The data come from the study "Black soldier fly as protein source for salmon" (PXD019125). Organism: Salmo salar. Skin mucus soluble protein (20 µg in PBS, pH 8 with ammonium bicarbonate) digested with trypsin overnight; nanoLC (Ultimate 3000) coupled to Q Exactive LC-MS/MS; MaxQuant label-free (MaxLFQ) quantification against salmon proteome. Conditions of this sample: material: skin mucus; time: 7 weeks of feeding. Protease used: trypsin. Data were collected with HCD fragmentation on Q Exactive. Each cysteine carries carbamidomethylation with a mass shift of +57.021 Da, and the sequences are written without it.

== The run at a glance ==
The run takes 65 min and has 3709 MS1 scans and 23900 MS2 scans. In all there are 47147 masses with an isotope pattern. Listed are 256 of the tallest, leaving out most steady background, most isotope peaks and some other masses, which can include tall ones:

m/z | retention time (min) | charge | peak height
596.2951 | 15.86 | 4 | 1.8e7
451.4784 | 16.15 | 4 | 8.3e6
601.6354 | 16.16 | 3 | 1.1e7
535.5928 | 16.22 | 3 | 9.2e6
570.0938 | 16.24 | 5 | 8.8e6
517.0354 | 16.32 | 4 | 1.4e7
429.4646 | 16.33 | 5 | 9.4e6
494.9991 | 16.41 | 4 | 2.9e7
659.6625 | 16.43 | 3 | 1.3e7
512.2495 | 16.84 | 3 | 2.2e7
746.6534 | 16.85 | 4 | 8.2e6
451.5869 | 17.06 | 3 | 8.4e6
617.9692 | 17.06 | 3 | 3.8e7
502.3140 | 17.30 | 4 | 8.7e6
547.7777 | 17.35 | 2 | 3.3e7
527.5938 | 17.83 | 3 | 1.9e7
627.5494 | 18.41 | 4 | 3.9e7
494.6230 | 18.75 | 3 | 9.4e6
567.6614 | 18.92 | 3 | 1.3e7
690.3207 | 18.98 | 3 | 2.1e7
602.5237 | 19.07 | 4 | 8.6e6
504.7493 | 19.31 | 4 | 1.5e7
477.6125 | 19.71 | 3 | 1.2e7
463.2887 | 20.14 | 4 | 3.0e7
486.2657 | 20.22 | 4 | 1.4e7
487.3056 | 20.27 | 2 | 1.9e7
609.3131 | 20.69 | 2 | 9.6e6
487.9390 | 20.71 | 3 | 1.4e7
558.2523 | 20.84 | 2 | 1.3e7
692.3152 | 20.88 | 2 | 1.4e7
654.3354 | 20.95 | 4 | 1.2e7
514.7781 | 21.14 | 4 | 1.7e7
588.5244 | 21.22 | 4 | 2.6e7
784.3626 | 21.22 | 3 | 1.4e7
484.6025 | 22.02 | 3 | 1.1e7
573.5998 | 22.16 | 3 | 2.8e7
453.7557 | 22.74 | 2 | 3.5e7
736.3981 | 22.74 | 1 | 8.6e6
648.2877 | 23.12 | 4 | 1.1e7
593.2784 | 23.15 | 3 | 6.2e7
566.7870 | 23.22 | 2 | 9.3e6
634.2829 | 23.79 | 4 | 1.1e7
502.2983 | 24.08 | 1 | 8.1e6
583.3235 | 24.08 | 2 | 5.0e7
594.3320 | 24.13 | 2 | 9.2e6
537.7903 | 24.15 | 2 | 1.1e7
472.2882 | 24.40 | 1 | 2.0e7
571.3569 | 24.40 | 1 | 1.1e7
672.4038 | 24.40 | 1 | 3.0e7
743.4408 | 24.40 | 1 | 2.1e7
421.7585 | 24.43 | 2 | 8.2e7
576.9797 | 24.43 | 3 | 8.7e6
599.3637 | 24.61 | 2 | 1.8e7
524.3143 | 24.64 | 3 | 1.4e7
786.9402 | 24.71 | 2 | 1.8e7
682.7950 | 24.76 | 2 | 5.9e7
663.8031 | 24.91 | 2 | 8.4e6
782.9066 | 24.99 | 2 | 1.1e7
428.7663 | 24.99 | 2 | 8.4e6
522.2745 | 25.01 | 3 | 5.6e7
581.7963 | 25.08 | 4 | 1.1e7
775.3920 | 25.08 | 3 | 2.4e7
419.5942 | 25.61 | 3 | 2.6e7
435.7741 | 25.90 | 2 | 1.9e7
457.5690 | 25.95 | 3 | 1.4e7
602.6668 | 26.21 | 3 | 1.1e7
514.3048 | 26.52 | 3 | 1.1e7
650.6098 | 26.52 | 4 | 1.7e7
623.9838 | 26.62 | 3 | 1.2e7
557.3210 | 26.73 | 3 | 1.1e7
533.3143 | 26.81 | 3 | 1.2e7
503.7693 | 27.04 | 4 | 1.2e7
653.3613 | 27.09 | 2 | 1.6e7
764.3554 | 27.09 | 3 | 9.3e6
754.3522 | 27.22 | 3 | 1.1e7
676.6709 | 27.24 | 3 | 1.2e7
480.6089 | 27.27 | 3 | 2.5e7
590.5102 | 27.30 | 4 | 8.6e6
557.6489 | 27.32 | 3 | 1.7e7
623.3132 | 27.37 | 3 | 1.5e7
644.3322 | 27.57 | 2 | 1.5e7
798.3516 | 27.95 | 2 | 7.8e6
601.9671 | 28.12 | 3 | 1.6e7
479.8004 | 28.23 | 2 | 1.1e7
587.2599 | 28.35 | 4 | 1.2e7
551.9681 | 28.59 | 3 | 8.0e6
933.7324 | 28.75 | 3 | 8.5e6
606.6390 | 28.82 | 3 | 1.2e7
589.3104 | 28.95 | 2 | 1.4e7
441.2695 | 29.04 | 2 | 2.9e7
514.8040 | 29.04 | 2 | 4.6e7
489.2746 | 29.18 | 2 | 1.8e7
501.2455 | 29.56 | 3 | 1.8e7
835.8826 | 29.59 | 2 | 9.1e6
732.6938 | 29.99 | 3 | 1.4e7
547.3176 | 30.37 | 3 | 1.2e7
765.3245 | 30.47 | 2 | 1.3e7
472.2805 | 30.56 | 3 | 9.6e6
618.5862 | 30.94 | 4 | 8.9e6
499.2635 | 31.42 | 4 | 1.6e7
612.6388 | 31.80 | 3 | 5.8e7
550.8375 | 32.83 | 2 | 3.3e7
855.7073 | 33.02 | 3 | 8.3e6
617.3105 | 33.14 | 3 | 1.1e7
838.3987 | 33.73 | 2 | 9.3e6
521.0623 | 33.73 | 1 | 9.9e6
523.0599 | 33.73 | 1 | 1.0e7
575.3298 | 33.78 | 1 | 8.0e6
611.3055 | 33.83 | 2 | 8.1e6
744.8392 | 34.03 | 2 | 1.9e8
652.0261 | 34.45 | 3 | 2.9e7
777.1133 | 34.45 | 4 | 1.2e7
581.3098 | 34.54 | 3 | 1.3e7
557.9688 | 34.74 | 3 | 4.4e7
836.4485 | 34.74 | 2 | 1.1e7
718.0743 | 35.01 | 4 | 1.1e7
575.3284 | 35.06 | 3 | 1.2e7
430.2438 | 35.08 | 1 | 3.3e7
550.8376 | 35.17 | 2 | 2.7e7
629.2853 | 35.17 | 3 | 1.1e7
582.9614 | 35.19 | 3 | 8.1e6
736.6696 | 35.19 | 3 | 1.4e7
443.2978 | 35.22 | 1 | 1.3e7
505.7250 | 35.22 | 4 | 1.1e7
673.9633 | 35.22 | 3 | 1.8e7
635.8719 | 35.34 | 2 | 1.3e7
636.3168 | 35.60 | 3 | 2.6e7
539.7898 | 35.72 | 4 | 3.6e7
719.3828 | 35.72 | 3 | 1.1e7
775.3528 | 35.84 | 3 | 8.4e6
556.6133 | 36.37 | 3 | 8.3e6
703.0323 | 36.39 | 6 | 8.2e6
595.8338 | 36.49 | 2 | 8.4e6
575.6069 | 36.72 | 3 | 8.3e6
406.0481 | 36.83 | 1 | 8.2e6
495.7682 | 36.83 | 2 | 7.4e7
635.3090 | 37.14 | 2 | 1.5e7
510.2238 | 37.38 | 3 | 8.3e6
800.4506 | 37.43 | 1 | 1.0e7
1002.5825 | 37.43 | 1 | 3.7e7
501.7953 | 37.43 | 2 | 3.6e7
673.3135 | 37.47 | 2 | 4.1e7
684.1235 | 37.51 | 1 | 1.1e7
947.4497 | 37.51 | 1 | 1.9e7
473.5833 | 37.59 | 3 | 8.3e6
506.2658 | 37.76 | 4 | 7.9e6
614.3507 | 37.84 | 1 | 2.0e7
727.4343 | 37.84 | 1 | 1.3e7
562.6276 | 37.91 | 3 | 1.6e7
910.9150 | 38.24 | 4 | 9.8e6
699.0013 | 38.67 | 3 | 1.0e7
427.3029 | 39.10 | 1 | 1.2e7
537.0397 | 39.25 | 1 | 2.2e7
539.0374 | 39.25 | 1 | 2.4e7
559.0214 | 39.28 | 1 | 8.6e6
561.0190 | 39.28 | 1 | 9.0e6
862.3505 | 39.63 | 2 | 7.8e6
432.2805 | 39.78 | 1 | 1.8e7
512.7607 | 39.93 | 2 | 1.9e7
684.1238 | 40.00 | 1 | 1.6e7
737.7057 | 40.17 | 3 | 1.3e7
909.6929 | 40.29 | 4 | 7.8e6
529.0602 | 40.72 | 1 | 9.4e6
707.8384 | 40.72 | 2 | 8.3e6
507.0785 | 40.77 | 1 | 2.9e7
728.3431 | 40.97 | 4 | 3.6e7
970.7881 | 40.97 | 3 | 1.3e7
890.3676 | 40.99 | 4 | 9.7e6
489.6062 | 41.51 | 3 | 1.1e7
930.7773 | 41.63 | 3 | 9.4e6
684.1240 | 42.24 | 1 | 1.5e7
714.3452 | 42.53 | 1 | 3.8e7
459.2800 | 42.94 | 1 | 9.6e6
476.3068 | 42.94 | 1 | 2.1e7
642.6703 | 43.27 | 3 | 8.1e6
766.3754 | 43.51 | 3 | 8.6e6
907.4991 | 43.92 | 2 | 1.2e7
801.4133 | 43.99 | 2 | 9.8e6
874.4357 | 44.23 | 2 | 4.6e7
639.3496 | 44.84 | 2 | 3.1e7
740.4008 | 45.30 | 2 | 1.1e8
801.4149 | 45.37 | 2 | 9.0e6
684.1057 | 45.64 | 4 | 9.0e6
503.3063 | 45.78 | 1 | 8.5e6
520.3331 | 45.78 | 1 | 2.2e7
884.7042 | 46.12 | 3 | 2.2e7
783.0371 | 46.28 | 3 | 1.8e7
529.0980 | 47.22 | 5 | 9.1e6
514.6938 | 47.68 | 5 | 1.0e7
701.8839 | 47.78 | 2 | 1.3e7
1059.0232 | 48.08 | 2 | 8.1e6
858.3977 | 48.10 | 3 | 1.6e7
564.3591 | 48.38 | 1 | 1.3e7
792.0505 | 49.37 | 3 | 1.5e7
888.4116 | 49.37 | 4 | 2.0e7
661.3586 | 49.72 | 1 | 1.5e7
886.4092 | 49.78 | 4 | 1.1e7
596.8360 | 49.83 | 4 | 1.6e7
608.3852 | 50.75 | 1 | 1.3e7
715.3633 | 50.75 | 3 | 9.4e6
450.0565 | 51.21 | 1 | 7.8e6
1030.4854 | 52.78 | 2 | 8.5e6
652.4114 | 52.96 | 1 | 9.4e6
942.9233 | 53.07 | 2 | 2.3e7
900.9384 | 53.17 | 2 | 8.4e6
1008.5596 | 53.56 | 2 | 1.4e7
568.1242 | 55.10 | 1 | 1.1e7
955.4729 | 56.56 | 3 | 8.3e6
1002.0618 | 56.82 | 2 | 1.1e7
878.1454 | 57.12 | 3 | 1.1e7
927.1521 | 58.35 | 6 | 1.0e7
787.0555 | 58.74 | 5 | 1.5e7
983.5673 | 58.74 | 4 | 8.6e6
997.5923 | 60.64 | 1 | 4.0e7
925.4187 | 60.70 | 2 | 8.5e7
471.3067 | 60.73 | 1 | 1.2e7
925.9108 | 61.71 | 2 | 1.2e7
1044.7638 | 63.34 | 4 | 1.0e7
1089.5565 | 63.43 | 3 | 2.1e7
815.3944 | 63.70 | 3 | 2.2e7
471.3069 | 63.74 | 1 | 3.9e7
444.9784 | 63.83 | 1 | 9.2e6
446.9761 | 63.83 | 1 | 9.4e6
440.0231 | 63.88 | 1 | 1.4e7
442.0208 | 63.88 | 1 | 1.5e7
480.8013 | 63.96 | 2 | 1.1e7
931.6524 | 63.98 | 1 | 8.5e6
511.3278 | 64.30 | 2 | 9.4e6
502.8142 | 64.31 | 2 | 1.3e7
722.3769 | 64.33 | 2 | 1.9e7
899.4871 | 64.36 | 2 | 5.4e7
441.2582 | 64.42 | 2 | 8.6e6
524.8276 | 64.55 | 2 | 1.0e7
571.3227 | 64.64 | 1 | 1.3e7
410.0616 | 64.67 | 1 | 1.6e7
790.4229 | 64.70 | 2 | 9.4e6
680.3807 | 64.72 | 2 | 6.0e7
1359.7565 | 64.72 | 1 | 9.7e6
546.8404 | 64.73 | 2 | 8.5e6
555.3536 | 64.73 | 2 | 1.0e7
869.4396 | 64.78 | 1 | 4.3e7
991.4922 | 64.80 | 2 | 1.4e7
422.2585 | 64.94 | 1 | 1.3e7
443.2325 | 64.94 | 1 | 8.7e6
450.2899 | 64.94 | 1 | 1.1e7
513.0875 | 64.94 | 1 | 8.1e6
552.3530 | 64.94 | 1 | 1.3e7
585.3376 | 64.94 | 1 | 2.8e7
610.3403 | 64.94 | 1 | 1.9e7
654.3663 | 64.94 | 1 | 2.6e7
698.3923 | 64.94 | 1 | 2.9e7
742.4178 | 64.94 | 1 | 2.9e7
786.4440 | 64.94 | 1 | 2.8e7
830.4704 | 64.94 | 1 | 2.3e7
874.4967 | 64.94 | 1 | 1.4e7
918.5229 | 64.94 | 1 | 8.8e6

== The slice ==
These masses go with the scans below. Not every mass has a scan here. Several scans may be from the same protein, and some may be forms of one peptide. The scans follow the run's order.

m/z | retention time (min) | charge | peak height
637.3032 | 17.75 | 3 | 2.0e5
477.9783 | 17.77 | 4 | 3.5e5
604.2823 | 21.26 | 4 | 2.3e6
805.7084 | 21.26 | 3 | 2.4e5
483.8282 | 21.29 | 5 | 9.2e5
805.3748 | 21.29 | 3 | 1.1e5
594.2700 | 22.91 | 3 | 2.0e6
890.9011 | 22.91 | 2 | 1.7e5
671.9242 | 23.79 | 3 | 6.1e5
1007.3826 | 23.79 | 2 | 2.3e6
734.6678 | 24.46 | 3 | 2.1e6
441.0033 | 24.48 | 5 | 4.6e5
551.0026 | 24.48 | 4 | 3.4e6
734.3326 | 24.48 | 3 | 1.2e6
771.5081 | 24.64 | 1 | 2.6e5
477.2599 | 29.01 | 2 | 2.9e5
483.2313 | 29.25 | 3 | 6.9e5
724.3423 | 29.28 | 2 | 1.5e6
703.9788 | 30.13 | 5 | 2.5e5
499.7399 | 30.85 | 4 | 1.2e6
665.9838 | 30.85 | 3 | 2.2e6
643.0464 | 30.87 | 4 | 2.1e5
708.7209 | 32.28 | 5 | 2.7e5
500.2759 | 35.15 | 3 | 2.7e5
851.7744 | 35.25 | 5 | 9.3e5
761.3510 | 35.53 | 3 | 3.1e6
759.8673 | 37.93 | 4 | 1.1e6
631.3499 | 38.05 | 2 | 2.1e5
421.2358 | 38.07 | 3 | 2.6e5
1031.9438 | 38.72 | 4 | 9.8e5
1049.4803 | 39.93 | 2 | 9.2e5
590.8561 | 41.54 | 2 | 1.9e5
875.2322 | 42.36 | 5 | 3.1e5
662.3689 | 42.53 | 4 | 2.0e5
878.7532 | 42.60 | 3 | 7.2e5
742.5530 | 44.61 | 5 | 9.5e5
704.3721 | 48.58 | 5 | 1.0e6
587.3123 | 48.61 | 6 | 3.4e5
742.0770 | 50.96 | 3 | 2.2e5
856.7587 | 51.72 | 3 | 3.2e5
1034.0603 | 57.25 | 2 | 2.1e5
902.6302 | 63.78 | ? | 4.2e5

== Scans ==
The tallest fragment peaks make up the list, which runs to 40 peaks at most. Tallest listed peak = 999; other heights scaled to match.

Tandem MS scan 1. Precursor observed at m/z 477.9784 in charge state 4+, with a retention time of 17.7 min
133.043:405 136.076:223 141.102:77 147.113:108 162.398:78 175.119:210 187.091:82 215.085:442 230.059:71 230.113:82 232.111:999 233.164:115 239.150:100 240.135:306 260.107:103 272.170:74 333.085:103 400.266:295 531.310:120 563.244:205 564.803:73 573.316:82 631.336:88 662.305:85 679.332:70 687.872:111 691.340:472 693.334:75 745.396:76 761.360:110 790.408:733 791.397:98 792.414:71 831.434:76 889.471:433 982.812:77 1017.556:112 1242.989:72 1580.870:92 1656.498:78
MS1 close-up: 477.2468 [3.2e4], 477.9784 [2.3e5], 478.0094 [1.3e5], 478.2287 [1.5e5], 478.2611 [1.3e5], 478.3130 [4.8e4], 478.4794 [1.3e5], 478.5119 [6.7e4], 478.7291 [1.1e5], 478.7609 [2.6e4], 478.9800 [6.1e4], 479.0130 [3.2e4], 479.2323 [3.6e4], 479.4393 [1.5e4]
Top hit: CVCDGATQKVVCMPRK, probability 0.99
Source protein: LOW QUALITY PROTEIN: IgGFc-binding protein (LOC106595311, A0ABM3ECM6)
Marked peaks: y1 (147.113); y3 (400.266); y4 (531.310); y5 (691.340); y6 (790.408); y7 (889.471); y9++ (573.316); y12++ (687.872); b2 (260.107); y9-NH3++ (564.803); a1 (133.043); a2 (232.111); TQ internal (230.113); CDG internal (333.085)

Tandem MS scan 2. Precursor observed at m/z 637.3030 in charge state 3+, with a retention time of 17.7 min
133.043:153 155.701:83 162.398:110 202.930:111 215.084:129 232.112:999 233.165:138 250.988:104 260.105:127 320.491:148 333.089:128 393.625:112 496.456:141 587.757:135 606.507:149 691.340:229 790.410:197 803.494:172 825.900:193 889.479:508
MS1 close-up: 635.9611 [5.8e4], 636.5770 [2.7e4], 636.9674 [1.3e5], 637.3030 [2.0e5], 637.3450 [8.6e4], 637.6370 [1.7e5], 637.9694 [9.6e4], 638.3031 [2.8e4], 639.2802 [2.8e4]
Top hit: CVCDGATQKVVCMPRK selected as M+1, probability 0.90
Source protein: LOW QUALITY PROTEIN: IgGFc-binding protein (LOC106595311, A0ABM3ECM6)
Marked peaks: y5 (691.340); y6 (790.410); y7 (889.479); b2 (260.105); a1 (133.043); a2 (232.112)

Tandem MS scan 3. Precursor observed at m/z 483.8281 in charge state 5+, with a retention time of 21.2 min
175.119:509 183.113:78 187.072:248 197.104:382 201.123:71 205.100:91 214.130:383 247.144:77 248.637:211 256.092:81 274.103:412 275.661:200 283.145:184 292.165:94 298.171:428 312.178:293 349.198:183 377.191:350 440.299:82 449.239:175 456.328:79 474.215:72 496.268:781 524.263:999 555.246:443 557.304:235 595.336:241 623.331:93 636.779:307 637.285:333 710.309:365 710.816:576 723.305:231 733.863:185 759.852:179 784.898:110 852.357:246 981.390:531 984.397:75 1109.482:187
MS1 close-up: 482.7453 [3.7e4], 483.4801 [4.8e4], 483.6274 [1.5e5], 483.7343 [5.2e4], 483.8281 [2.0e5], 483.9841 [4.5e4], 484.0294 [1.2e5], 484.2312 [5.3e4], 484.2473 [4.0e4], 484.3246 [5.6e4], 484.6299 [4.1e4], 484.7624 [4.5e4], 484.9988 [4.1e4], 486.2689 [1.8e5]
Top hit: GRYFVSGEVFYKEENCHHR selected as M+1, probability 0.99
Source protein: LOW QUALITY PROTEIN: IgGFc-binding protein (LOC106595311, A0ABM3ECM6)
Marked peaks: y1 (175.119); y2 (312.178); y3 (449.239); y5 (723.305); y6 (852.357); y7 (981.390); y8 (1109.482); y8++ (555.246); y9++ (636.779); y10++ (710.309); y11++ (759.852); b2 (214.130); b3 (377.191); b4 (524.263); b5 (623.331); b2-NH3 (197.104); a3 (349.198); a4 (496.268); a5 (595.336); GE internal (187.072); FV internal (247.144); SGE-H2O internal (256.092); SGE internal (274.103); YK internal (292.165); y9++ isotope (637.285); y10++ isotope (710.816)

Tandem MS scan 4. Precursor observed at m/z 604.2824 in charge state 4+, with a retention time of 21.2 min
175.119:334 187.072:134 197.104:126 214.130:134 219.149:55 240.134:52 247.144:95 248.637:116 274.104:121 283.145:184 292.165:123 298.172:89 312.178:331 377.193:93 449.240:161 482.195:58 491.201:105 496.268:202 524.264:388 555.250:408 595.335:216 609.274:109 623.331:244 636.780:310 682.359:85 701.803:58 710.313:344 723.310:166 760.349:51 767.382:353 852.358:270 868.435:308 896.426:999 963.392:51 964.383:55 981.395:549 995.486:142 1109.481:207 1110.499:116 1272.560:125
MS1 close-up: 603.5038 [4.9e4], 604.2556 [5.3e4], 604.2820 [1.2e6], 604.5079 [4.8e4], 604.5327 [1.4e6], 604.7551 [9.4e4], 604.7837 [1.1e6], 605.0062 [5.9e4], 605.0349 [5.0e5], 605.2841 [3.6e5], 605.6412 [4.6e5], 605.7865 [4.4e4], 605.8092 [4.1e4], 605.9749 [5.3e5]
Top hit: GRYFVSGEVFYKEENCHHR, probability 0.99
Source protein: LOW QUALITY PROTEIN: IgGFc-binding protein (LOC106595311, A0ABM3ECM6)
Marked peaks: y1 (175.119); y2 (312.178); y3 (449.240); y4 (609.274); y5 (723.310); y6 (852.358); y7 (981.395); y7++ (491.201); y8 (1109.481); y8++ (555.250); y9 (1272.560); y9++ (636.780); y10++ (710.313); b2 (214.130); b3 (377.193); b4 (524.264); b5 (623.331); b7 (767.382); b8 (896.426); b9 (995.486); y7-H2O (963.392); y7-H2O++ (482.195); y10-NH3++ (701.803); b2-NH3 (197.104); a4 (496.268); a5 (595.335); a8 (868.435); GE internal (187.072); FV-CO internal (219.149); FV internal (247.144); SGE internal (274.104); YK internal (292.165)

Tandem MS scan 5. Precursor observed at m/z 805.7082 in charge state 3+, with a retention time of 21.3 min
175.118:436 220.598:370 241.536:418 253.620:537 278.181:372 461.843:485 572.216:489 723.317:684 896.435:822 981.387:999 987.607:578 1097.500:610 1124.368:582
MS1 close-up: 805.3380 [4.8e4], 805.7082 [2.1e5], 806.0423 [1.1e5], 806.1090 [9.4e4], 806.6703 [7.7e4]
Top hit: GRYFVSGEVFYKEENCHHR selected as M+1, probability 0.60
Source protein: LOW QUALITY PROTEIN: IgGFc-binding protein (LOC106595311, A0ABM3ECM6), if the peptide is right
Marked peaks: y1 (175.118); y5 (723.317); y7 (981.387); b8 (896.435)

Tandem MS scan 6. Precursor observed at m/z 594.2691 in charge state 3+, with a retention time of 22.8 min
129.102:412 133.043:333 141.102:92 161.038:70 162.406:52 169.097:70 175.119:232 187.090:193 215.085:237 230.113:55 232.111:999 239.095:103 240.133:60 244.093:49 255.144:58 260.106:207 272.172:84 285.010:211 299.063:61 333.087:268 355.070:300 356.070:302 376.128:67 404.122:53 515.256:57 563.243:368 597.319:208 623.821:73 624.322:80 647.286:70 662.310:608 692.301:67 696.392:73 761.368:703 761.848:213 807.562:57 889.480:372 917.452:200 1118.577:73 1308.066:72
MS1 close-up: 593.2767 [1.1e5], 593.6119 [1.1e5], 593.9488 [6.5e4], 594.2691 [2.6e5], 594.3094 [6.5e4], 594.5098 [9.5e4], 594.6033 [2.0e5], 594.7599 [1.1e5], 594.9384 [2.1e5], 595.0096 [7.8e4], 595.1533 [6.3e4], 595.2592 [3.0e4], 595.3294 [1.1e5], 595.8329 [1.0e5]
Compared with scan 1, the neutral mass is about 128.10 Da lighter. The peaks in common include scan 1's b2. Shifted by that mass, divided by the ion's charge: scan 1's y3 to 272.172 (y2 here), y5 to 563.243 (y4 here), y6 to 662.310 (y5 here), y12++ to 623.821 (y11++ here).
Top hit: CVCDGATQKVVCMPR, probability 0.99
Source protein: LOW QUALITY PROTEIN: IgGFc-binding protein (LOC106595311, A0ABM3ECM6)
Marked peaks: y1 (175.119); y2 (272.172); y4 (563.243); y5 (662.310); y7 (889.480); y9 (1118.577); y11++ (623.821); b2 (260.106); y2-NH3 (255.144); a1 (133.043); a2 (232.111); TQ internal (230.113); DGA internal (244.093); CDG internal (333.087); CDGA internal (404.122); y11++ isotope (624.322)

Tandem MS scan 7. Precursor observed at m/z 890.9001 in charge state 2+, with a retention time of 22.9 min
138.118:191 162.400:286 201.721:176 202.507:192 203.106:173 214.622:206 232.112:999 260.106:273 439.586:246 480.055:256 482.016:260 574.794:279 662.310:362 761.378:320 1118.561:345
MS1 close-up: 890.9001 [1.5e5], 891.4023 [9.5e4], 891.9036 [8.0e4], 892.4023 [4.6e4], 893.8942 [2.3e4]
Same neutral mass as scan 6, at another charge and at about the same time. Recurring here: scan 6's b2, y5 and y9.
Top hit: CVCDGATQKVVCMPR, probability 0.90
Source protein: LOW QUALITY PROTEIN: IgGFc-binding protein (LOC106595311, A0ABM3ECM6)
Marked peaks: y5 (662.310); y6 (761.378); y9 (1118.561); b2 (260.106); a2 (232.112)

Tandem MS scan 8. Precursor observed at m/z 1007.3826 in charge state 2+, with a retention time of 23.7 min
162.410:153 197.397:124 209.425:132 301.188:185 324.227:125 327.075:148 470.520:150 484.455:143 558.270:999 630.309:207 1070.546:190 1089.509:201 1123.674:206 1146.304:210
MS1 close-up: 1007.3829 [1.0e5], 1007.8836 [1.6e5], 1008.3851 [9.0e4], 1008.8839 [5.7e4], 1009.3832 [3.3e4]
Top hit: CSCNSGEMACEVAPCGPK, probability 0.60
Source protein: LOW QUALITY PROTEIN: IgGFc-binding protein (LOC106595311, A0ABM3ECM6), if the peptide is right
Marked peaks: y3 (301.188); y5 (558.270)

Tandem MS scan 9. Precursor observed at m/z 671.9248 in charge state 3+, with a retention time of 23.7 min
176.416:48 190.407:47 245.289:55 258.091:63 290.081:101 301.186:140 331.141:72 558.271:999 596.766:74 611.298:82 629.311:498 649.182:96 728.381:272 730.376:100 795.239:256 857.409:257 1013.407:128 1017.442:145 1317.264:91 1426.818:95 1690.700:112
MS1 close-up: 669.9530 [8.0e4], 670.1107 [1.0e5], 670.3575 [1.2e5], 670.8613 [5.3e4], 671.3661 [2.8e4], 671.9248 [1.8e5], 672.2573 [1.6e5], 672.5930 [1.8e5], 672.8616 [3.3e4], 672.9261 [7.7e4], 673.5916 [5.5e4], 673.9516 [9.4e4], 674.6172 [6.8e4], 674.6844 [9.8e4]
Top hit: CSCNSGEMACEVAPCGPK, probability 0.90
Source protein: LOW QUALITY PROTEIN: IgGFc-binding protein (LOC106595311, A0ABM3ECM6)
Marked peaks: y3 (301.186); y5 (558.271); y6 (629.311); y7 (728.381); y8 (857.409); y9 (1017.442); b7 (795.239); b6-NH3 (649.182); PC internal (258.091); CE internal (290.081)

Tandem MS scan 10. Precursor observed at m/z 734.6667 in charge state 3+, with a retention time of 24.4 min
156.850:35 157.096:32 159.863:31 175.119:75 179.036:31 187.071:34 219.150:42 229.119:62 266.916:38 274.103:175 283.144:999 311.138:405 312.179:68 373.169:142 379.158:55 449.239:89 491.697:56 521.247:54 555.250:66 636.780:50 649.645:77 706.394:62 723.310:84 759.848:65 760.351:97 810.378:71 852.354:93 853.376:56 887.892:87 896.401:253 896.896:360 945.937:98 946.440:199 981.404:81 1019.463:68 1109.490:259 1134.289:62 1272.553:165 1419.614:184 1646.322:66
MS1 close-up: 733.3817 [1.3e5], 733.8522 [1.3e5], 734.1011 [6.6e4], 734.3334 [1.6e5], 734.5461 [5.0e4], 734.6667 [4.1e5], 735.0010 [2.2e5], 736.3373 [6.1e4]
Top hit: YFVSGEVFYKEENCHHR selected as M+1, probability 0.99
Source protein: LOW QUALITY PROTEIN: IgGFc-binding protein (LOC106595311, A0ABM3ECM6)
Marked peaks: y1 (175.119); y2 (312.179); y3 (449.239); y5 (723.310); y6 (852.354); y7 (981.404); y8 (1109.490); y8++ (555.250); y9 (1272.553); y9++ (636.780); y10 (1419.614); y11++ (759.848); y14++ (896.401); y15++ (945.937); y16++ (1019.463); b2 (311.138); y14-NH3++ (887.892); a2 (283.144); GE internal (187.071); EV internal (229.119); SGE internal (274.103); VSGE internal (373.169); y11++ isotope (760.351); y14++ isotope (896.896); y15++ isotope (946.440)

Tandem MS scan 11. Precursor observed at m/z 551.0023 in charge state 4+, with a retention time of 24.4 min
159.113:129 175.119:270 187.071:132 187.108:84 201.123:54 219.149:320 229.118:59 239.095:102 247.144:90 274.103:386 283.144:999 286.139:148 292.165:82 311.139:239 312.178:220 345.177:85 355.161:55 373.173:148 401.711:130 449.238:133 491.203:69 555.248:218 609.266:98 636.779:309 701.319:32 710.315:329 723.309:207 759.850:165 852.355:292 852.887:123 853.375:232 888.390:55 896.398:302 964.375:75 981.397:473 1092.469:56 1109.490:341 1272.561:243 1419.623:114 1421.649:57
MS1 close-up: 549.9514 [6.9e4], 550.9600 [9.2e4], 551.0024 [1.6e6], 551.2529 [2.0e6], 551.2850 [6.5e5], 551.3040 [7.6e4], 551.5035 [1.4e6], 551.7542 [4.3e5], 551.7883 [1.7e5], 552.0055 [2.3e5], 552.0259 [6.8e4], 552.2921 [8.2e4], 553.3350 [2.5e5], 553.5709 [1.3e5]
Relative to scan 4, this peptide measures about 213.12 Da lighter. Recurring here: that scan's y6, y7, y7++, y8, y8++, y9, y9++ and y10++. Moved by the same mass: that scan's b4 to 311.139 (b2 here).
Top hit: YFVSGEVFYKEENCHHR, probability 0.99
Source protein: LOW QUALITY PROTEIN: IgGFc-binding protein (LOC106595311, A0ABM3ECM6)
Marked peaks: y1 (175.119); y2 (312.178); y3 (449.238); y4 (609.266); y5 (723.309); y6 (852.355); y7 (981.397); y7++ (491.203); y8 (1109.490); y8++ (555.248); y9 (1272.561); y9++ (636.779); y10 (1419.623); y10++ (710.315); y11++ (759.850); y13++ (852.887); y14++ (896.398); b2 (311.139); y7-NH3 (964.375); y8-NH3 (1092.469); a2 (283.144); VS-CO internal (159.113); GE internal (187.071); VS internal (187.108); EV-CO internal (201.123); FV-CO internal (219.149); EV internal (229.118); FV internal (247.144); SGE internal (274.103); GEV internal (286.139); YK internal (292.165); VSGE internal (373.173)

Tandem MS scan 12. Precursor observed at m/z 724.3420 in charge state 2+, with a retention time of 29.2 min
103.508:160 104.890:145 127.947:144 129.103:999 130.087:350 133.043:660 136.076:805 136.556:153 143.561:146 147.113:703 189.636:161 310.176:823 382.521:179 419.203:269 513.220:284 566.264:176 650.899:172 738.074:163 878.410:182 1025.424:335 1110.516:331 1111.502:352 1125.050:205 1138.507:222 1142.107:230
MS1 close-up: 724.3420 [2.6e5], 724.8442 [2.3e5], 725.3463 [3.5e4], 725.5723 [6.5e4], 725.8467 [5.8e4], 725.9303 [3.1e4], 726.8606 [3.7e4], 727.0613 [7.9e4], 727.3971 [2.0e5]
Top hit: RFDFQGNCIYK, probability 0.99
Source protein: LOW QUALITY PROTEIN: IgGFc-binding protein (LOC106595311, A0ABM3ECM6)
Marked peaks: y1 (147.113); y2 (310.176); b3 (419.203); b8 (1025.424); b8++ (513.220); b9 (1138.507); y1-H2O (129.103); y1-NH3 (130.087); a9 (1110.516); imm. C(cam) (133.043); imm. Y (136.076)

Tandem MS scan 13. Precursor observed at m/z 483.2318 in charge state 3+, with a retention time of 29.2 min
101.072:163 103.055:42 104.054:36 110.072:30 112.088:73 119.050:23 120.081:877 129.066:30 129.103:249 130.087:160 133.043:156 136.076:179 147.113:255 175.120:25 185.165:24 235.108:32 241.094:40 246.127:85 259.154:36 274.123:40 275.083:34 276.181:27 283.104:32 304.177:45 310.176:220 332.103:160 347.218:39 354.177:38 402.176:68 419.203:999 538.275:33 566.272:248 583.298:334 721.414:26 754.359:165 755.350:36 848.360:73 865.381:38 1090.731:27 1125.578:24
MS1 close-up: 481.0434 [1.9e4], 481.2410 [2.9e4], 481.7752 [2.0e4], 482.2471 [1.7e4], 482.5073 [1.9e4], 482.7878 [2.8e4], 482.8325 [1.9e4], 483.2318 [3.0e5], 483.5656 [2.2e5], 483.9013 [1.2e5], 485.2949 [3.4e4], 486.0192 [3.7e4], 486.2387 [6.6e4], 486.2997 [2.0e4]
The same neutral mass as scan 12, at another charge and at about the same time. Recurring here: that scan's b3, y1 and y2.
Top hit: RFDFQGNCIYK, probability 0.99
Source protein: LOW QUALITY PROTEIN: IgGFc-binding protein (LOC106595311, A0ABM3ECM6)
Marked peaks: y1 (147.113); y2 (310.176); y6 (754.359); b2 (304.177); b3 (419.203); b4 (566.272); y1-H2O (129.103); y1-NH3 (130.087); b3-NH3 (402.176); a2 (276.181); a4 (538.275); CI-CO internal (246.127); CI internal (274.123); NC internal (275.083); GNC internal (332.103); imm. Q (101.072); imm. R-NH3 (112.088); imm. F (120.081); imm. C(cam) (133.043); imm. Y (136.076)

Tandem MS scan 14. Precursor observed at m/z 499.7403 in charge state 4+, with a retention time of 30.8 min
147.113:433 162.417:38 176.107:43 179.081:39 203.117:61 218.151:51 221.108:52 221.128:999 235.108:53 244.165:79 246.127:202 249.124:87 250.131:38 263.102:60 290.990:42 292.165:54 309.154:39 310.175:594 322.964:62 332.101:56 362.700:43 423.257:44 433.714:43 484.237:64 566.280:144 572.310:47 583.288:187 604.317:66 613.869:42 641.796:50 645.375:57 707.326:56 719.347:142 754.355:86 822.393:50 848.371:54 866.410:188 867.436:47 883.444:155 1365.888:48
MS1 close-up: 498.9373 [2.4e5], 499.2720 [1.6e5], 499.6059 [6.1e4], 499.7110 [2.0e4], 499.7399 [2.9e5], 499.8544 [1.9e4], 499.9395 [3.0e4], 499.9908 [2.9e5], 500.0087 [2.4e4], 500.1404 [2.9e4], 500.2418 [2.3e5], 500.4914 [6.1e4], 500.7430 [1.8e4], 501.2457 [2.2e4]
Relative to scan 13, this peptide measures about 548.26 Da heavier. Recurring here: that scan's y1, y2 and y6.
Top hit: TFDGKRFDFQGNCIYK, probability 0.90
Source protein: LOW QUALITY PROTEIN: IgGFc-binding protein (LOC106595311, A0ABM3ECM6)
Marked peaks: y1 (147.113); y2 (310.175); y3 (423.257); y4 (583.288); y6 (754.355); b2 (249.124); b8++ (484.237); b12++ (707.326); y2-H2O (292.165); b11-NH3++ (641.796); a2 (221.128); FD-CO internal (235.108); FD internal (263.102); GNC internal (332.101)

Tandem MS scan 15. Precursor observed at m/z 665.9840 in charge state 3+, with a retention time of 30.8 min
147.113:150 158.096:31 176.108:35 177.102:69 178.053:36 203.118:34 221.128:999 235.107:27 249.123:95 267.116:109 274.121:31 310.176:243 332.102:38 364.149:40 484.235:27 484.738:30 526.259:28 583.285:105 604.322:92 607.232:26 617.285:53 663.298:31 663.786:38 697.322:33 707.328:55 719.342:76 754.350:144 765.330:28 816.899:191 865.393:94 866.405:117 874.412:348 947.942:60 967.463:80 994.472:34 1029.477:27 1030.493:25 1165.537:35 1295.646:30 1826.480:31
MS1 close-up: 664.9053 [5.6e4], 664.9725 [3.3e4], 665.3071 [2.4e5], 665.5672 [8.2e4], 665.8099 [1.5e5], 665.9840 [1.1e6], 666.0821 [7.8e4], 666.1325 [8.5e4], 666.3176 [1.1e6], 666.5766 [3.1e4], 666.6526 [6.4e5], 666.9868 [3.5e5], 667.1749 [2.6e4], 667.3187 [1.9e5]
The same neutral mass as scan 14, at another charge and at about the same time. Recurring here: scan 14's b2, b8++, b12++, y1, y2, y4 and y6.
Top hit: TFDGKRFDFQGNCIYK, probability 0.99
Source protein: LOW QUALITY PROTEIN: IgGFc-binding protein (LOC106595311, A0ABM3ECM6)
Marked peaks: y1 (147.113); y2 (310.176); y4 (583.285); y5 (697.322); y6 (754.350); y8 (1029.477); y13++ (816.899); y14++ (874.412); y15++ (947.942); b2 (249.123); b3 (364.149); b8 (967.463); b8++ (484.235); b12++ (707.328); y7-NH3 (865.393); a2 (221.128); CI internal (274.121); GNC internal (332.102); b8++ isotope (484.738)

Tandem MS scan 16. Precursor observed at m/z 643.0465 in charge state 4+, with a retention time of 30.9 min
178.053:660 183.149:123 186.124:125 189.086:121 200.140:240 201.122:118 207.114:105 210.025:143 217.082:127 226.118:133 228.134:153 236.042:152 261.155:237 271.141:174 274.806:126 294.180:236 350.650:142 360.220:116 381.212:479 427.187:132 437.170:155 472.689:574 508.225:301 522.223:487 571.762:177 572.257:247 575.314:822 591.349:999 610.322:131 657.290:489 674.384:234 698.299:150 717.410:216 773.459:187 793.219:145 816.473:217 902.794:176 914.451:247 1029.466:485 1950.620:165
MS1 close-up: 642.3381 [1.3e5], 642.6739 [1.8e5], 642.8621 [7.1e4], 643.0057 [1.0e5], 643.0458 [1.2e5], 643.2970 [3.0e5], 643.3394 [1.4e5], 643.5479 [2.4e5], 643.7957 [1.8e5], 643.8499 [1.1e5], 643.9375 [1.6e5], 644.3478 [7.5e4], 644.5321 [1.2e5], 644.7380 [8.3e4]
Top hit: CKASEHCAVVNGVQDCYPLSFK, probability 0.90
Source protein: LOW QUALITY PROTEIN: IgGFc-binding protein (LOC106595311, A0ABM3ECM6)
Marked peaks: y2 (294.180); y3 (381.212); y5 (591.349); y7 (914.451); y8 (1029.466); b7++ (437.170); b8++ (472.689); b9++ (522.223); b10++ (571.762); b12++ (657.290); SE-CO internal (189.086); KA internal (200.140); LS internal (201.122); SE internal (217.082); VQ internal (228.134); VNG internal (271.141)

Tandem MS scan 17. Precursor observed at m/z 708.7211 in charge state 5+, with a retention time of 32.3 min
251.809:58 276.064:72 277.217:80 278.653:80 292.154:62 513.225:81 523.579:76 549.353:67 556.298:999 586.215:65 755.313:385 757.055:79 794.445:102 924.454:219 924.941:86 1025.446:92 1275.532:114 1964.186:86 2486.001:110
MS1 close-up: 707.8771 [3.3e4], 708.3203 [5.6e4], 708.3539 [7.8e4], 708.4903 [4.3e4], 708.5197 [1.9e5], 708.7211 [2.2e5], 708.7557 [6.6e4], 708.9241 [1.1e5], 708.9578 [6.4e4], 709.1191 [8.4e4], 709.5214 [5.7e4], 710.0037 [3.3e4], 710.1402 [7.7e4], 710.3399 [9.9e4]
Top hit: ASEHCAVVNGVQDCYPLSFKTCSAQGDPHFR selected as M+2, probability 0.60
Source protein: LOW QUALITY PROTEIN: IgGFc-binding protein (LOC106595311, A0ABM3ECM6), if the peptide is right
Marked peaks: y4 (556.298); y4++ (278.653); b7 (755.313); b10 (1025.446); b10++ (513.225); DC internal (276.064)

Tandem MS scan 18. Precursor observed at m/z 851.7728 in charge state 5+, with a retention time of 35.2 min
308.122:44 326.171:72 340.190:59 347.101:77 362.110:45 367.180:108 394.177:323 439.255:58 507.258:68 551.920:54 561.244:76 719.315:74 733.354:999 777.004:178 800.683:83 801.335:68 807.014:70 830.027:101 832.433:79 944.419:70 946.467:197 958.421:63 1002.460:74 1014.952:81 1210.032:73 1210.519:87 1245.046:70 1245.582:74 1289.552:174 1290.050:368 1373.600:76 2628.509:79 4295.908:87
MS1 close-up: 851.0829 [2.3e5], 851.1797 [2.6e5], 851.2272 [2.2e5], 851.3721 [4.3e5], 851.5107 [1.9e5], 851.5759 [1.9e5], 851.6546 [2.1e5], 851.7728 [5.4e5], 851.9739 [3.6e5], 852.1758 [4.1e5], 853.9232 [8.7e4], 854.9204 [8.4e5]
Top hit: KASNCPLACPYHSHYELCGTACPATCADLNVPEICSK selected as M+3, probability 0.85; alternatively KASNCPLACPYHSHYELCGTACPATCADLN(+0.98)VPEICSK selected as M+2, probability 0.05
Source protein: LOW QUALITY PROTEIN: IgGFc-binding protein (LOC106595311, A0ABM3ECM6)
Marked peaks under the best match: y3 (394.177); y4 (507.258); y6 (733.354); y6++ (367.180); y7 (832.433); y8 (946.467); b5 (561.244); b9 (1002.460); b16++ (958.421); b17++ (1014.952); b22++ (1289.552); b24++ (1373.600); y17-H2O++ (944.419); VPE internal (326.171); PEI internal (340.190); CAD internal (347.101); VPEI internal (439.255); b22++ isotope (1290.050)

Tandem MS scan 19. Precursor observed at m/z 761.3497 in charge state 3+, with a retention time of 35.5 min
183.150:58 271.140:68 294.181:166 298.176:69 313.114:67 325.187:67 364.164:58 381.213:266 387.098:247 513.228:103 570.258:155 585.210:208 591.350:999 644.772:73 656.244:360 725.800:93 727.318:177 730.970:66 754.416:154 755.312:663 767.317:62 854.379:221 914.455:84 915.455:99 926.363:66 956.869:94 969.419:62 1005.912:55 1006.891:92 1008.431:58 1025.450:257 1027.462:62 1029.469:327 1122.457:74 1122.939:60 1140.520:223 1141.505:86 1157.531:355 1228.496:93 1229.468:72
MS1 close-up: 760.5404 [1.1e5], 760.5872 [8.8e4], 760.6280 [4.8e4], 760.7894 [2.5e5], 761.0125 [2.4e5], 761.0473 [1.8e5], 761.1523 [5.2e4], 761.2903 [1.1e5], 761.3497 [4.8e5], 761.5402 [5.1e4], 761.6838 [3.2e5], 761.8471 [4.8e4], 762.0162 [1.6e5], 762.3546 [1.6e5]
Top hit: ASEHCAVVNGVQDCYPLSFK selected as M+1, probability 0.99
Source protein: LOW QUALITY PROTEIN: IgGFc-binding protein (LOC106595311, A0ABM3ECM6)
Marked peaks: y2 (294.181); y3 (381.213); y5 (591.350); y6 (754.416); y7 (914.455); y8 (1029.469); y9 (1157.531); b5 (585.210); b6 (656.244); b7 (755.312); b8 (854.379); b10 (1025.450); b10++ (513.228); y9-H2O++ (570.258); b10-NH3 (1008.431); a7 (727.318); VNG internal (271.140); PLS internal (298.176); y7 isotope (915.455)

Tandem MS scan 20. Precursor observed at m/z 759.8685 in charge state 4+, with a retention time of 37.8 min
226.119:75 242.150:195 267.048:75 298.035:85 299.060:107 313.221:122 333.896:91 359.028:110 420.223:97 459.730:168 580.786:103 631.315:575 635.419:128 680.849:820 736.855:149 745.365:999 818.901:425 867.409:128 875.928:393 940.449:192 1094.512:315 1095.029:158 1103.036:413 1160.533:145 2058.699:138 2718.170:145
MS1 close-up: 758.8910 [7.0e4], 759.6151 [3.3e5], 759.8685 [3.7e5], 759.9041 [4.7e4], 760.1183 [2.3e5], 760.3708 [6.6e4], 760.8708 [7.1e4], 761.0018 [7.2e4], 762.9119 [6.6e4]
Top hit: LAGVCSKDPDLENFEVTLENNNRGSTR selected as M+1, probability 0.90
Source protein: LOW QUALITY PROTEIN: IgGFc-binding protein (LOC106595311, A0ABM3ECM6)
Marked peaks: y4 (420.223); y8++ (459.730); y10++ (580.786); y11++ (631.315); y12++ (680.849); y13++ (745.365); y14++ (818.901); y15++ (875.928); y16++ (940.449); y19++ (1103.036); y20++ (1160.533); b3 (242.150); y13-NH3++ (736.855); y15-NH3++ (867.409); y19-NH3++ (1094.512)

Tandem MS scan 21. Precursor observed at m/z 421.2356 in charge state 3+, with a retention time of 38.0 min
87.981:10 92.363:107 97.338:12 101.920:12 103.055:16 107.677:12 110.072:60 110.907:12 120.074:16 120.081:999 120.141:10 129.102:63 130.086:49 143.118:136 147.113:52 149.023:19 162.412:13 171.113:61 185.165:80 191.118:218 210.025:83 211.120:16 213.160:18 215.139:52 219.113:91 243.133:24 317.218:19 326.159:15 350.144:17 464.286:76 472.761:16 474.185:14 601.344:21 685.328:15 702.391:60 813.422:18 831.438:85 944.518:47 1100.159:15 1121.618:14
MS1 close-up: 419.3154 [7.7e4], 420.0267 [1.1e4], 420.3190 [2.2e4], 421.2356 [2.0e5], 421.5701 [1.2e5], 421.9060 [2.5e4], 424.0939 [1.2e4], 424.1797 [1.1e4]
Top hit: FAVLETHFGLK, probability 0.99
Source protein: LOW QUALITY PROTEIN: IgGFc-binding protein (LOC106595311, A0ABM3ECM6)
Marked peaks: y1 (147.113); y3 (317.218); y4 (464.286); y5 (601.344); y6 (702.391); y7 (831.438); y8 (944.518); y8++ (472.761); b2 (219.113); y1-H2O (129.102); y1-NH3 (130.086); y7-H2O (813.422); a2 (191.118); AV-CO internal (143.118); AV internal (171.113); VL-CO internal (185.165); VL internal (213.160); LE-CO internal (215.139); LE internal (243.133); imm. H (110.072); imm. F (120.081)

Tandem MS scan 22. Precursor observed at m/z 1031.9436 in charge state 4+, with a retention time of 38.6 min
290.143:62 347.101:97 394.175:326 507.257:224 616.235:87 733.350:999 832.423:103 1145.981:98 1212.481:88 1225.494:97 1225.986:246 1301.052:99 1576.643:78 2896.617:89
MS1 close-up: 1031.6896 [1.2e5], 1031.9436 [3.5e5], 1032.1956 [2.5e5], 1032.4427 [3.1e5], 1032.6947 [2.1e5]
Top hit: ASNCPLACPYHSHYELCGTACPATCADLNVPEICSK selected as M+1, probability 0.50; alternatively ASN(+0.98)CPLACPYHSHYELCGTACPATCADLNVPEICSK, probability 0.05
Source protein: LOW QUALITY PROTEIN: IgGFc-binding protein (LOC106595311, A0ABM3ECM6), if the peptide is right
Marked peaks under the best match: y3 (394.175); y4 (507.257); y6 (733.350); y7 (832.423); b21++ (1225.494); CAD internal (347.101); PATCAD internal (616.235); b21++ isotope (1225.986)

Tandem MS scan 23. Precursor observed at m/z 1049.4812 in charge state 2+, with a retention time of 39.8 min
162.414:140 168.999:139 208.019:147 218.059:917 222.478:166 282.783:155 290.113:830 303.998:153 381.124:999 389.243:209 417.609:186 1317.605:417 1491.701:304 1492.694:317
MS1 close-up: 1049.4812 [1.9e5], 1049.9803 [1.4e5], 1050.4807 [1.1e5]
Top hit: GCYIISSPDSNNQSWIEK, probability 0.60
Source protein: LOW QUALITY PROTEIN: IgGFc-binding protein (LOC106595311, A0ABM3ECM6), if the peptide is right
Marked peaks: y3 (389.243); y11 (1317.605); b2 (218.059); b3 (381.124)

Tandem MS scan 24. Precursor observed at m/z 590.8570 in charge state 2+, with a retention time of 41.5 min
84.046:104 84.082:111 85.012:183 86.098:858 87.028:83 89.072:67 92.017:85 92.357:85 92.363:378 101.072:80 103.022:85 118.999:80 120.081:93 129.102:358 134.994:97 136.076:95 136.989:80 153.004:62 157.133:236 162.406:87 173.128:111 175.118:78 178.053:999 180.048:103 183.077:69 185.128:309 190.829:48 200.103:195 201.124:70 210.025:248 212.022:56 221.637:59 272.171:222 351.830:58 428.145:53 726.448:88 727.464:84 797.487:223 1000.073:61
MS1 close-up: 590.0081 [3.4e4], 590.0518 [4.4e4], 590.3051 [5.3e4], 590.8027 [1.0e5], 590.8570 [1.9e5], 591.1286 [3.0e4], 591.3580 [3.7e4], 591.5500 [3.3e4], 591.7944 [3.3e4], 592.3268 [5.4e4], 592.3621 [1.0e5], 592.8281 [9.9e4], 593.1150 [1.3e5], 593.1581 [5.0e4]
Top hit: ALAQALEVIPR, probability 0.99
Source protein: a variant or close relative of T-complex protein 1 subunit gamma (LOC100194668, A0A1S3RWJ6)
Marked peaks: y1 (175.118); y2 (272.171); y6 (726.448); y7 (797.487); b2 (185.128); a2 (157.133); imm. E-H2O (84.046); imm. L/I (86.098); imm. Q (101.072)

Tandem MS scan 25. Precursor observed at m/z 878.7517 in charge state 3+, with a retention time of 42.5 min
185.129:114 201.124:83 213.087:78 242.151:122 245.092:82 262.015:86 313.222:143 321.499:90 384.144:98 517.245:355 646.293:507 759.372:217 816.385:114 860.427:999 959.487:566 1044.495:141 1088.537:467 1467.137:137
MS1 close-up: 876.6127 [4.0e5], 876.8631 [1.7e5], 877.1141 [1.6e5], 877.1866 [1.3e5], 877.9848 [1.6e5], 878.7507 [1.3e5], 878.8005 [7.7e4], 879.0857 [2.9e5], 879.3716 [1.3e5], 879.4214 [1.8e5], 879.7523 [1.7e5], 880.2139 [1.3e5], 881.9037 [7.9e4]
Top hit: LAGVCSKDPDLENFEVTLENNNR, probability 0.90
Source protein: LOW QUALITY PROTEIN: IgGFc-binding protein (LOC106595311, A0ABM3ECM6)
Marked peaks: y4 (517.245); y5 (646.293); y6 (759.372); y7 (860.427); y8 (959.487); y9 (1088.537); b2 (185.129); b3 (242.151); VT internal (201.124); DP internal (213.087)

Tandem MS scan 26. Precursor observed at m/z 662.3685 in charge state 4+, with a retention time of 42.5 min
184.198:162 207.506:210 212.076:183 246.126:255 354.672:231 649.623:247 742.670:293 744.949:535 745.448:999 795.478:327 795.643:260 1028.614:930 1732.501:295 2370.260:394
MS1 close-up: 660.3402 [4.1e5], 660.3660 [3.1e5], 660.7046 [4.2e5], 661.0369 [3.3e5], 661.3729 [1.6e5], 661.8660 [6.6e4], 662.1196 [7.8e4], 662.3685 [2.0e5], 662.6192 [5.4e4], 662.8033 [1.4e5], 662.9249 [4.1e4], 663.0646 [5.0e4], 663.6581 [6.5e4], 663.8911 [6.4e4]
Top hit: VNCISPGIVDTPLIHSESLRPLVK selected as M+2, probability 0.60
Source protein: D-arabinitol 2-dehydrogenase [ribulose-forming] (zgc:113054, A0A1S3LCU9), if the peptide is right
Marked peaks: y9 (1028.614); y13++ (744.949); y14++ (795.478); y13++ isotope (745.448)

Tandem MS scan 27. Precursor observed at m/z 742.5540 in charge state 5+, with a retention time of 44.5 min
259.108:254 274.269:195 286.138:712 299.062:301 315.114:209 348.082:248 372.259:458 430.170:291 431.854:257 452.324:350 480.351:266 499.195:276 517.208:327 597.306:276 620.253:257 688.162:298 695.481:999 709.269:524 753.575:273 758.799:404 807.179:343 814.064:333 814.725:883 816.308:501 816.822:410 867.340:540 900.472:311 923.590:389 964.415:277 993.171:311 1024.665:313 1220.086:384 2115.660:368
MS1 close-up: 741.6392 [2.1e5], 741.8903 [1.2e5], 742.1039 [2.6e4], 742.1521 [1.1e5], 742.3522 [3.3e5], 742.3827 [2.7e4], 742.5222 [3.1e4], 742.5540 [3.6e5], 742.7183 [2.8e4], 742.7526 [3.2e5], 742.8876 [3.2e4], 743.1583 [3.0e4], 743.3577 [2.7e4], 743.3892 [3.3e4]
Top hit: EFGNSYWVADVPGCSHECKDCSVVDIPLIKPK selected as M+2, probability 0.60
Source protein: LOW QUALITY PROTEIN: IgGFc-binding protein (LOC106595311, A0ABM3ECM6), if the peptide is right
Marked peaks: y3 (372.259); y6 (695.481); y8 (923.590); y21++ (1220.086); b2-H2O (259.108); b4-H2O (430.170); b5-H2O (517.208); b7-NH3 (867.340); VAD internal (286.138); PGC internal (315.114); PLIK internal (452.324)

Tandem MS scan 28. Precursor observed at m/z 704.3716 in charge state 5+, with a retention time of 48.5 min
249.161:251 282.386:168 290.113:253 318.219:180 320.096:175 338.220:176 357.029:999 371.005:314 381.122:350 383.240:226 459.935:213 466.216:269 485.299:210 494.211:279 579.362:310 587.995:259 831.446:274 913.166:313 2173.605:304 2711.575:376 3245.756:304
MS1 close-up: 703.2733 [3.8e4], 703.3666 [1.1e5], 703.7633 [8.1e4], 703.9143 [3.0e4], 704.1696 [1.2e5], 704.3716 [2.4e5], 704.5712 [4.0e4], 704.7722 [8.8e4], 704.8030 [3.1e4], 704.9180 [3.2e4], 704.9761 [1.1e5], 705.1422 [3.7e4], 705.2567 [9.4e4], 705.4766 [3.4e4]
Top hit: GCYIISSPDSNNQSWIEKLLNKYVKPVHVK selected as M+1, probability 0.55
Source protein: LOW QUALITY PROTEIN: IgGFc-binding protein (LOC106595311, A0ABM3ECM6), if the peptide is right
Marked peaks: y3 (383.240); y5 (579.362); y8++ (485.299); b3 (381.122); b4 (494.211)

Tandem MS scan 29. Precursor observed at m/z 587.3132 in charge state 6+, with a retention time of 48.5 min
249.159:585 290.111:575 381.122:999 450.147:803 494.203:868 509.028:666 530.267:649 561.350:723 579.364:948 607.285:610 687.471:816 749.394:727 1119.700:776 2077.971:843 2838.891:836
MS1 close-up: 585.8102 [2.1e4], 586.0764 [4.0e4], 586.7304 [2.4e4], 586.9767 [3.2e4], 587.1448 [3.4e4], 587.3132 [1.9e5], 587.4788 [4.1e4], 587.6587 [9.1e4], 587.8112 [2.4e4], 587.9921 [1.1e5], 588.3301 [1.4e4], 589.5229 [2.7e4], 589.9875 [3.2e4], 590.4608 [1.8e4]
Top hit: GCYIISSPDSNNQSWIEKLLNKYVKPVHVK selected as M+2, probability 0.55
Source protein: LOW QUALITY PROTEIN: IgGFc-binding protein (LOC106595311, A0ABM3ECM6), if the peptide is right
Marked peaks: y5 (579.364); b3 (381.122); b4 (494.203); b5 (607.285)

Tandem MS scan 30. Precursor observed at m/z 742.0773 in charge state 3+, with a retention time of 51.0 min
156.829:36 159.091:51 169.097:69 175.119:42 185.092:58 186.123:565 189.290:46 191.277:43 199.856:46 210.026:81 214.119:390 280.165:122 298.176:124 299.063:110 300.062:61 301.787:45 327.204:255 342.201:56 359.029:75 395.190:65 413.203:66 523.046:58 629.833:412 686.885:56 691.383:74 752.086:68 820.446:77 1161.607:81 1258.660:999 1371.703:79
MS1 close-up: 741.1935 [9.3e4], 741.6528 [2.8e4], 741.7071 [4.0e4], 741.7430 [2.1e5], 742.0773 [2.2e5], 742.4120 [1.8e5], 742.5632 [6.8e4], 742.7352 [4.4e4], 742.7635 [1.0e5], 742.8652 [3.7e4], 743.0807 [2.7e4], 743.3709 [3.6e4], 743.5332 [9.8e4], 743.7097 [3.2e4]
Top hit: NVLLDPSLLPGGGAVEMAVSKR selected as M+1, probability 0.90
Source protein: T-complex protein 1 subunit gamma (LOC100194668, A0A1S3RWJ6)
Marked peaks: y1 (175.119); y12 (1161.607); y13 (1258.660); y13++ (629.833); b2 (214.119); b3 (327.204); a2 (186.123); PS internal (185.092); PSL-H2O internal (280.165); PSL internal (298.176); LLD internal (342.201); LDPS internal (413.203)

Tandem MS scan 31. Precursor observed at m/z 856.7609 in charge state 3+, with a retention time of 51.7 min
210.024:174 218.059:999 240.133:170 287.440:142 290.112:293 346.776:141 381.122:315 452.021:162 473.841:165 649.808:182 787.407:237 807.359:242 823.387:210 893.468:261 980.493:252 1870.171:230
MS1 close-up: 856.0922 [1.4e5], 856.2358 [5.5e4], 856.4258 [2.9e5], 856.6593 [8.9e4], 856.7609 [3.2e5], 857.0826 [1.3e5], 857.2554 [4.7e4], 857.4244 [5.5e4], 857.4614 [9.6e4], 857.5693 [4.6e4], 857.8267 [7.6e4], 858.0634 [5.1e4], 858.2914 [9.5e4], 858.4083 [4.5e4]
Top hit: GCYIISSPDSNNQSWIEKLLNK selected as M+2, probability 0.60
Source protein: LOW QUALITY PROTEIN: IgGFc-binding protein (LOC106595311, A0ABM3ECM6), if the peptide is right
Marked peaks: y15++ (893.468); y17++ (980.493); b2 (218.059); b3 (381.122)

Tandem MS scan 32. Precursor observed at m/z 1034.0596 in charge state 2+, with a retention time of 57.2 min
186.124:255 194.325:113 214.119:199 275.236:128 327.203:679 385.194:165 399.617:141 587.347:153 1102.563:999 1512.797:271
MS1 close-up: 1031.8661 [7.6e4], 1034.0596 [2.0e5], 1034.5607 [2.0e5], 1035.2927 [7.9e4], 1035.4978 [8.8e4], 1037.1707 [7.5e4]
Top hit: NVLLDPSLLPGGGAVEMAVSK, probability 0.60
Source protein: T-complex protein 1 subunit gamma (LOC100194668, A0A1S3RWJ6), if the peptide is right
Marked peaks: y12 (1102.563); y16 (1512.797); b2 (214.119); b3 (327.203); a2 (186.124)

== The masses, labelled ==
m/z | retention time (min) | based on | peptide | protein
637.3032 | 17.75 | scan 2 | CVCDGATQKVVCMPRK selected as M+1 | LOW QUALITY PROTEIN: IgGFc-binding protein (A0ABM3ECM6)
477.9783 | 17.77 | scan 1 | CVCDGATQKVVCMPRK | LOW QUALITY PROTEIN: IgGFc-binding protein (A0ABM3ECM6)
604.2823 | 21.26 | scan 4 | GRYFVSGEVFYKEENCHHR | LOW QUALITY PROTEIN: IgGFc-binding protein (A0ABM3ECM6)
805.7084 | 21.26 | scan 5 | GRYFVSGEVFYKEENCHHR selected as M+1 (uncertain) | LOW QUALITY PROTEIN: IgGFc-binding protein (A0ABM3ECM6), if the peptide is right
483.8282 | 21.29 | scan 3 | GRYFVSGEVFYKEENCHHR selected as M+1 | LOW QUALITY PROTEIN: IgGFc-binding protein (A0ABM3ECM6)
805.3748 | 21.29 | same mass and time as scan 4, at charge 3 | GRYFVSGEVFYKEENCHHR | LOW QUALITY PROTEIN: IgGFc-binding protein (A0ABM3ECM6)
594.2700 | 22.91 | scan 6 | CVCDGATQKVVCMPR | LOW QUALITY PROTEIN: IgGFc-binding protein (A0ABM3ECM6)
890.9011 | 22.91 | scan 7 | CVCDGATQKVVCMPR | LOW QUALITY PROTEIN: IgGFc-binding protein (A0ABM3ECM6)
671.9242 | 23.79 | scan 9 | CSCNSGEMACEVAPCGPK | LOW QUALITY PROTEIN: IgGFc-binding protein (A0ABM3ECM6)
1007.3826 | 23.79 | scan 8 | CSCNSGEMACEVAPCGPK (uncertain) | LOW QUALITY PROTEIN: IgGFc-binding protein (A0ABM3ECM6), if the peptide is right
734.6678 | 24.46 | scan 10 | YFVSGEVFYKEENCHHR selected as M+1 | LOW QUALITY PROTEIN: IgGFc-binding protein (A0ABM3ECM6)
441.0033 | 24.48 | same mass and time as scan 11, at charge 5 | YFVSGEVFYKEENCHHR | LOW QUALITY PROTEIN: IgGFc-binding protein (A0ABM3ECM6)
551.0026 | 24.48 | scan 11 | YFVSGEVFYKEENCHHR | LOW QUALITY PROTEIN: IgGFc-binding protein (A0ABM3ECM6)
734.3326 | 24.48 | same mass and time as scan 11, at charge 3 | YFVSGEVFYKEENCHHR | LOW QUALITY PROTEIN: IgGFc-binding protein (A0ABM3ECM6)
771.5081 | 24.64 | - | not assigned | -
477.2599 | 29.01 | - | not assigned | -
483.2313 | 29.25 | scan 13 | RFDFQGNCIYK | LOW QUALITY PROTEIN: IgGFc-binding protein (A0ABM3ECM6)
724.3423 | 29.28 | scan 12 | RFDFQGNCIYK | LOW QUALITY PROTEIN: IgGFc-binding protein (A0ABM3ECM6)
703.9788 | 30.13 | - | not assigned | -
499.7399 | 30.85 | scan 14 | TFDGKRFDFQGNCIYK | LOW QUALITY PROTEIN: IgGFc-binding protein (A0ABM3ECM6)
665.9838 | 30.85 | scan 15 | TFDGKRFDFQGNCIYK | LOW QUALITY PROTEIN: IgGFc-binding protein (A0ABM3ECM6)
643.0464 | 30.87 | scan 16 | CKASEHCAVVNGVQDCYPLSFK | LOW QUALITY PROTEIN: IgGFc-binding protein (A0ABM3ECM6)
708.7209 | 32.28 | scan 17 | ASEHCAVVNGVQDCYPLSFKTCSAQGDPHFR selected as M+2 (uncertain) | LOW QUALITY PROTEIN: IgGFc-binding protein (A0ABM3ECM6), if the peptide is right
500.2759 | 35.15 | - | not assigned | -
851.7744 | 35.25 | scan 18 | KASNCPLACPYHSHYELCGTACPATCADLNVPEICSK selected as M+3 | LOW QUALITY PROTEIN: IgGFc-binding protein (A0ABM3ECM6)
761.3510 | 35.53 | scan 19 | ASEHCAVVNGVQDCYPLSFK selected as M+1 | LOW QUALITY PROTEIN: IgGFc-binding protein (A0ABM3ECM6)
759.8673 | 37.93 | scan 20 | LAGVCSKDPDLENFEVTLENNNRGSTR selected as M+1 | LOW QUALITY PROTEIN: IgGFc-binding protein (A0ABM3ECM6)
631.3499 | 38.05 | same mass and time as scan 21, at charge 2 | FAVLETHFGLK | LOW QUALITY PROTEIN: IgGFc-binding protein (A0ABM3ECM6)
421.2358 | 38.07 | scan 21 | FAVLETHFGLK | LOW QUALITY PROTEIN: IgGFc-binding protein (A0ABM3ECM6)
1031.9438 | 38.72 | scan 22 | ASNCPLACPYHSHYELCGTACPATCADLNVPEICSK selected as M+1 (uncertain) | LOW QUALITY PROTEIN: IgGFc-binding protein (A0ABM3ECM6), if the peptide is right
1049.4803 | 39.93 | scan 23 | GCYIISSPDSNNQSWIEK (uncertain) | LOW QUALITY PROTEIN: IgGFc-binding protein (A0ABM3ECM6), if the peptide is right
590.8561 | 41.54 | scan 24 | ALAQALEVIPR | a variant or close relative of T-complex protein 1 subunit gamma (A0A1S3RWJ6)
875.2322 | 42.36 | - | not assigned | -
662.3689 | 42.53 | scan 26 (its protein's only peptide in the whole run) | VNCISPGIVDTPLIHSESLRPLVK selected as M+2 (uncertain) | D-arabinitol 2-dehydrogenase [ribulose-forming] (A0A1S3LCU9), if the peptide is right (rests on one peptide)
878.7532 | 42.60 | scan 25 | LAGVCSKDPDLENFEVTLENNNR | LOW QUALITY PROTEIN: IgGFc-binding protein (A0ABM3ECM6)
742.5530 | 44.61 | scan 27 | EFGNSYWVADVPGCSHECKDCSVVDIPLIKPK selected as M+2 (uncertain) | LOW QUALITY PROTEIN: IgGFc-binding protein (A0ABM3ECM6), if the peptide is right
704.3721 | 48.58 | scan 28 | GCYIISSPDSNNQSWIEKLLNKYVKPVHVK selected as M+1 (uncertain) | LOW QUALITY PROTEIN: IgGFc-binding protein (A0ABM3ECM6), if the peptide is right
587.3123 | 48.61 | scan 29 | GCYIISSPDSNNQSWIEKLLNKYVKPVHVK selected as M+2 (uncertain) | LOW QUALITY PROTEIN: IgGFc-binding protein (A0ABM3ECM6), if the peptide is right
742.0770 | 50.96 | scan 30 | NVLLDPSLLPGGGAVEMAVSKR selected as M+1 | T-complex protein 1 subunit gamma (A0A1S3RWJ6)
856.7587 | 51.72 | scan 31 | GCYIISSPDSNNQSWIEKLLNK selected as M+2 (uncertain) | LOW QUALITY PROTEIN: IgGFc-binding protein (A0ABM3ECM6), if the peptide is right
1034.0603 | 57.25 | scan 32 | NVLLDPSLLPGGGAVEMAVSK (uncertain) | T-complex protein 1 subunit gamma (A0A1S3RWJ6), if the peptide is right
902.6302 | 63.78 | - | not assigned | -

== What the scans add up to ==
- Scans 1, 2, 3, 4, 6, 7, 9, 10, 11, 12, 13, 14, 15, 16, 18, 19, 20, 21 and 25: 13 peptides of LOW QUALITY PROTEIN: IgGFc-binding protein (LOC106595311, A0ABM3ECM6). These scans cover residues 5378-5414, 5465-5502, 5514-5556, 5608-5618 and 5833-5869 of its 5912 residues. Scans 5, 8, 17, 22, 23, 27, 28, 29 and 31 may belong here too.
- Scans 24 and 30: 2 peptides of T-complex protein 1 subunit gamma (LOC100194668, A0A1S3RWJ6) or of its close relatives. Scan 32 may belong here too.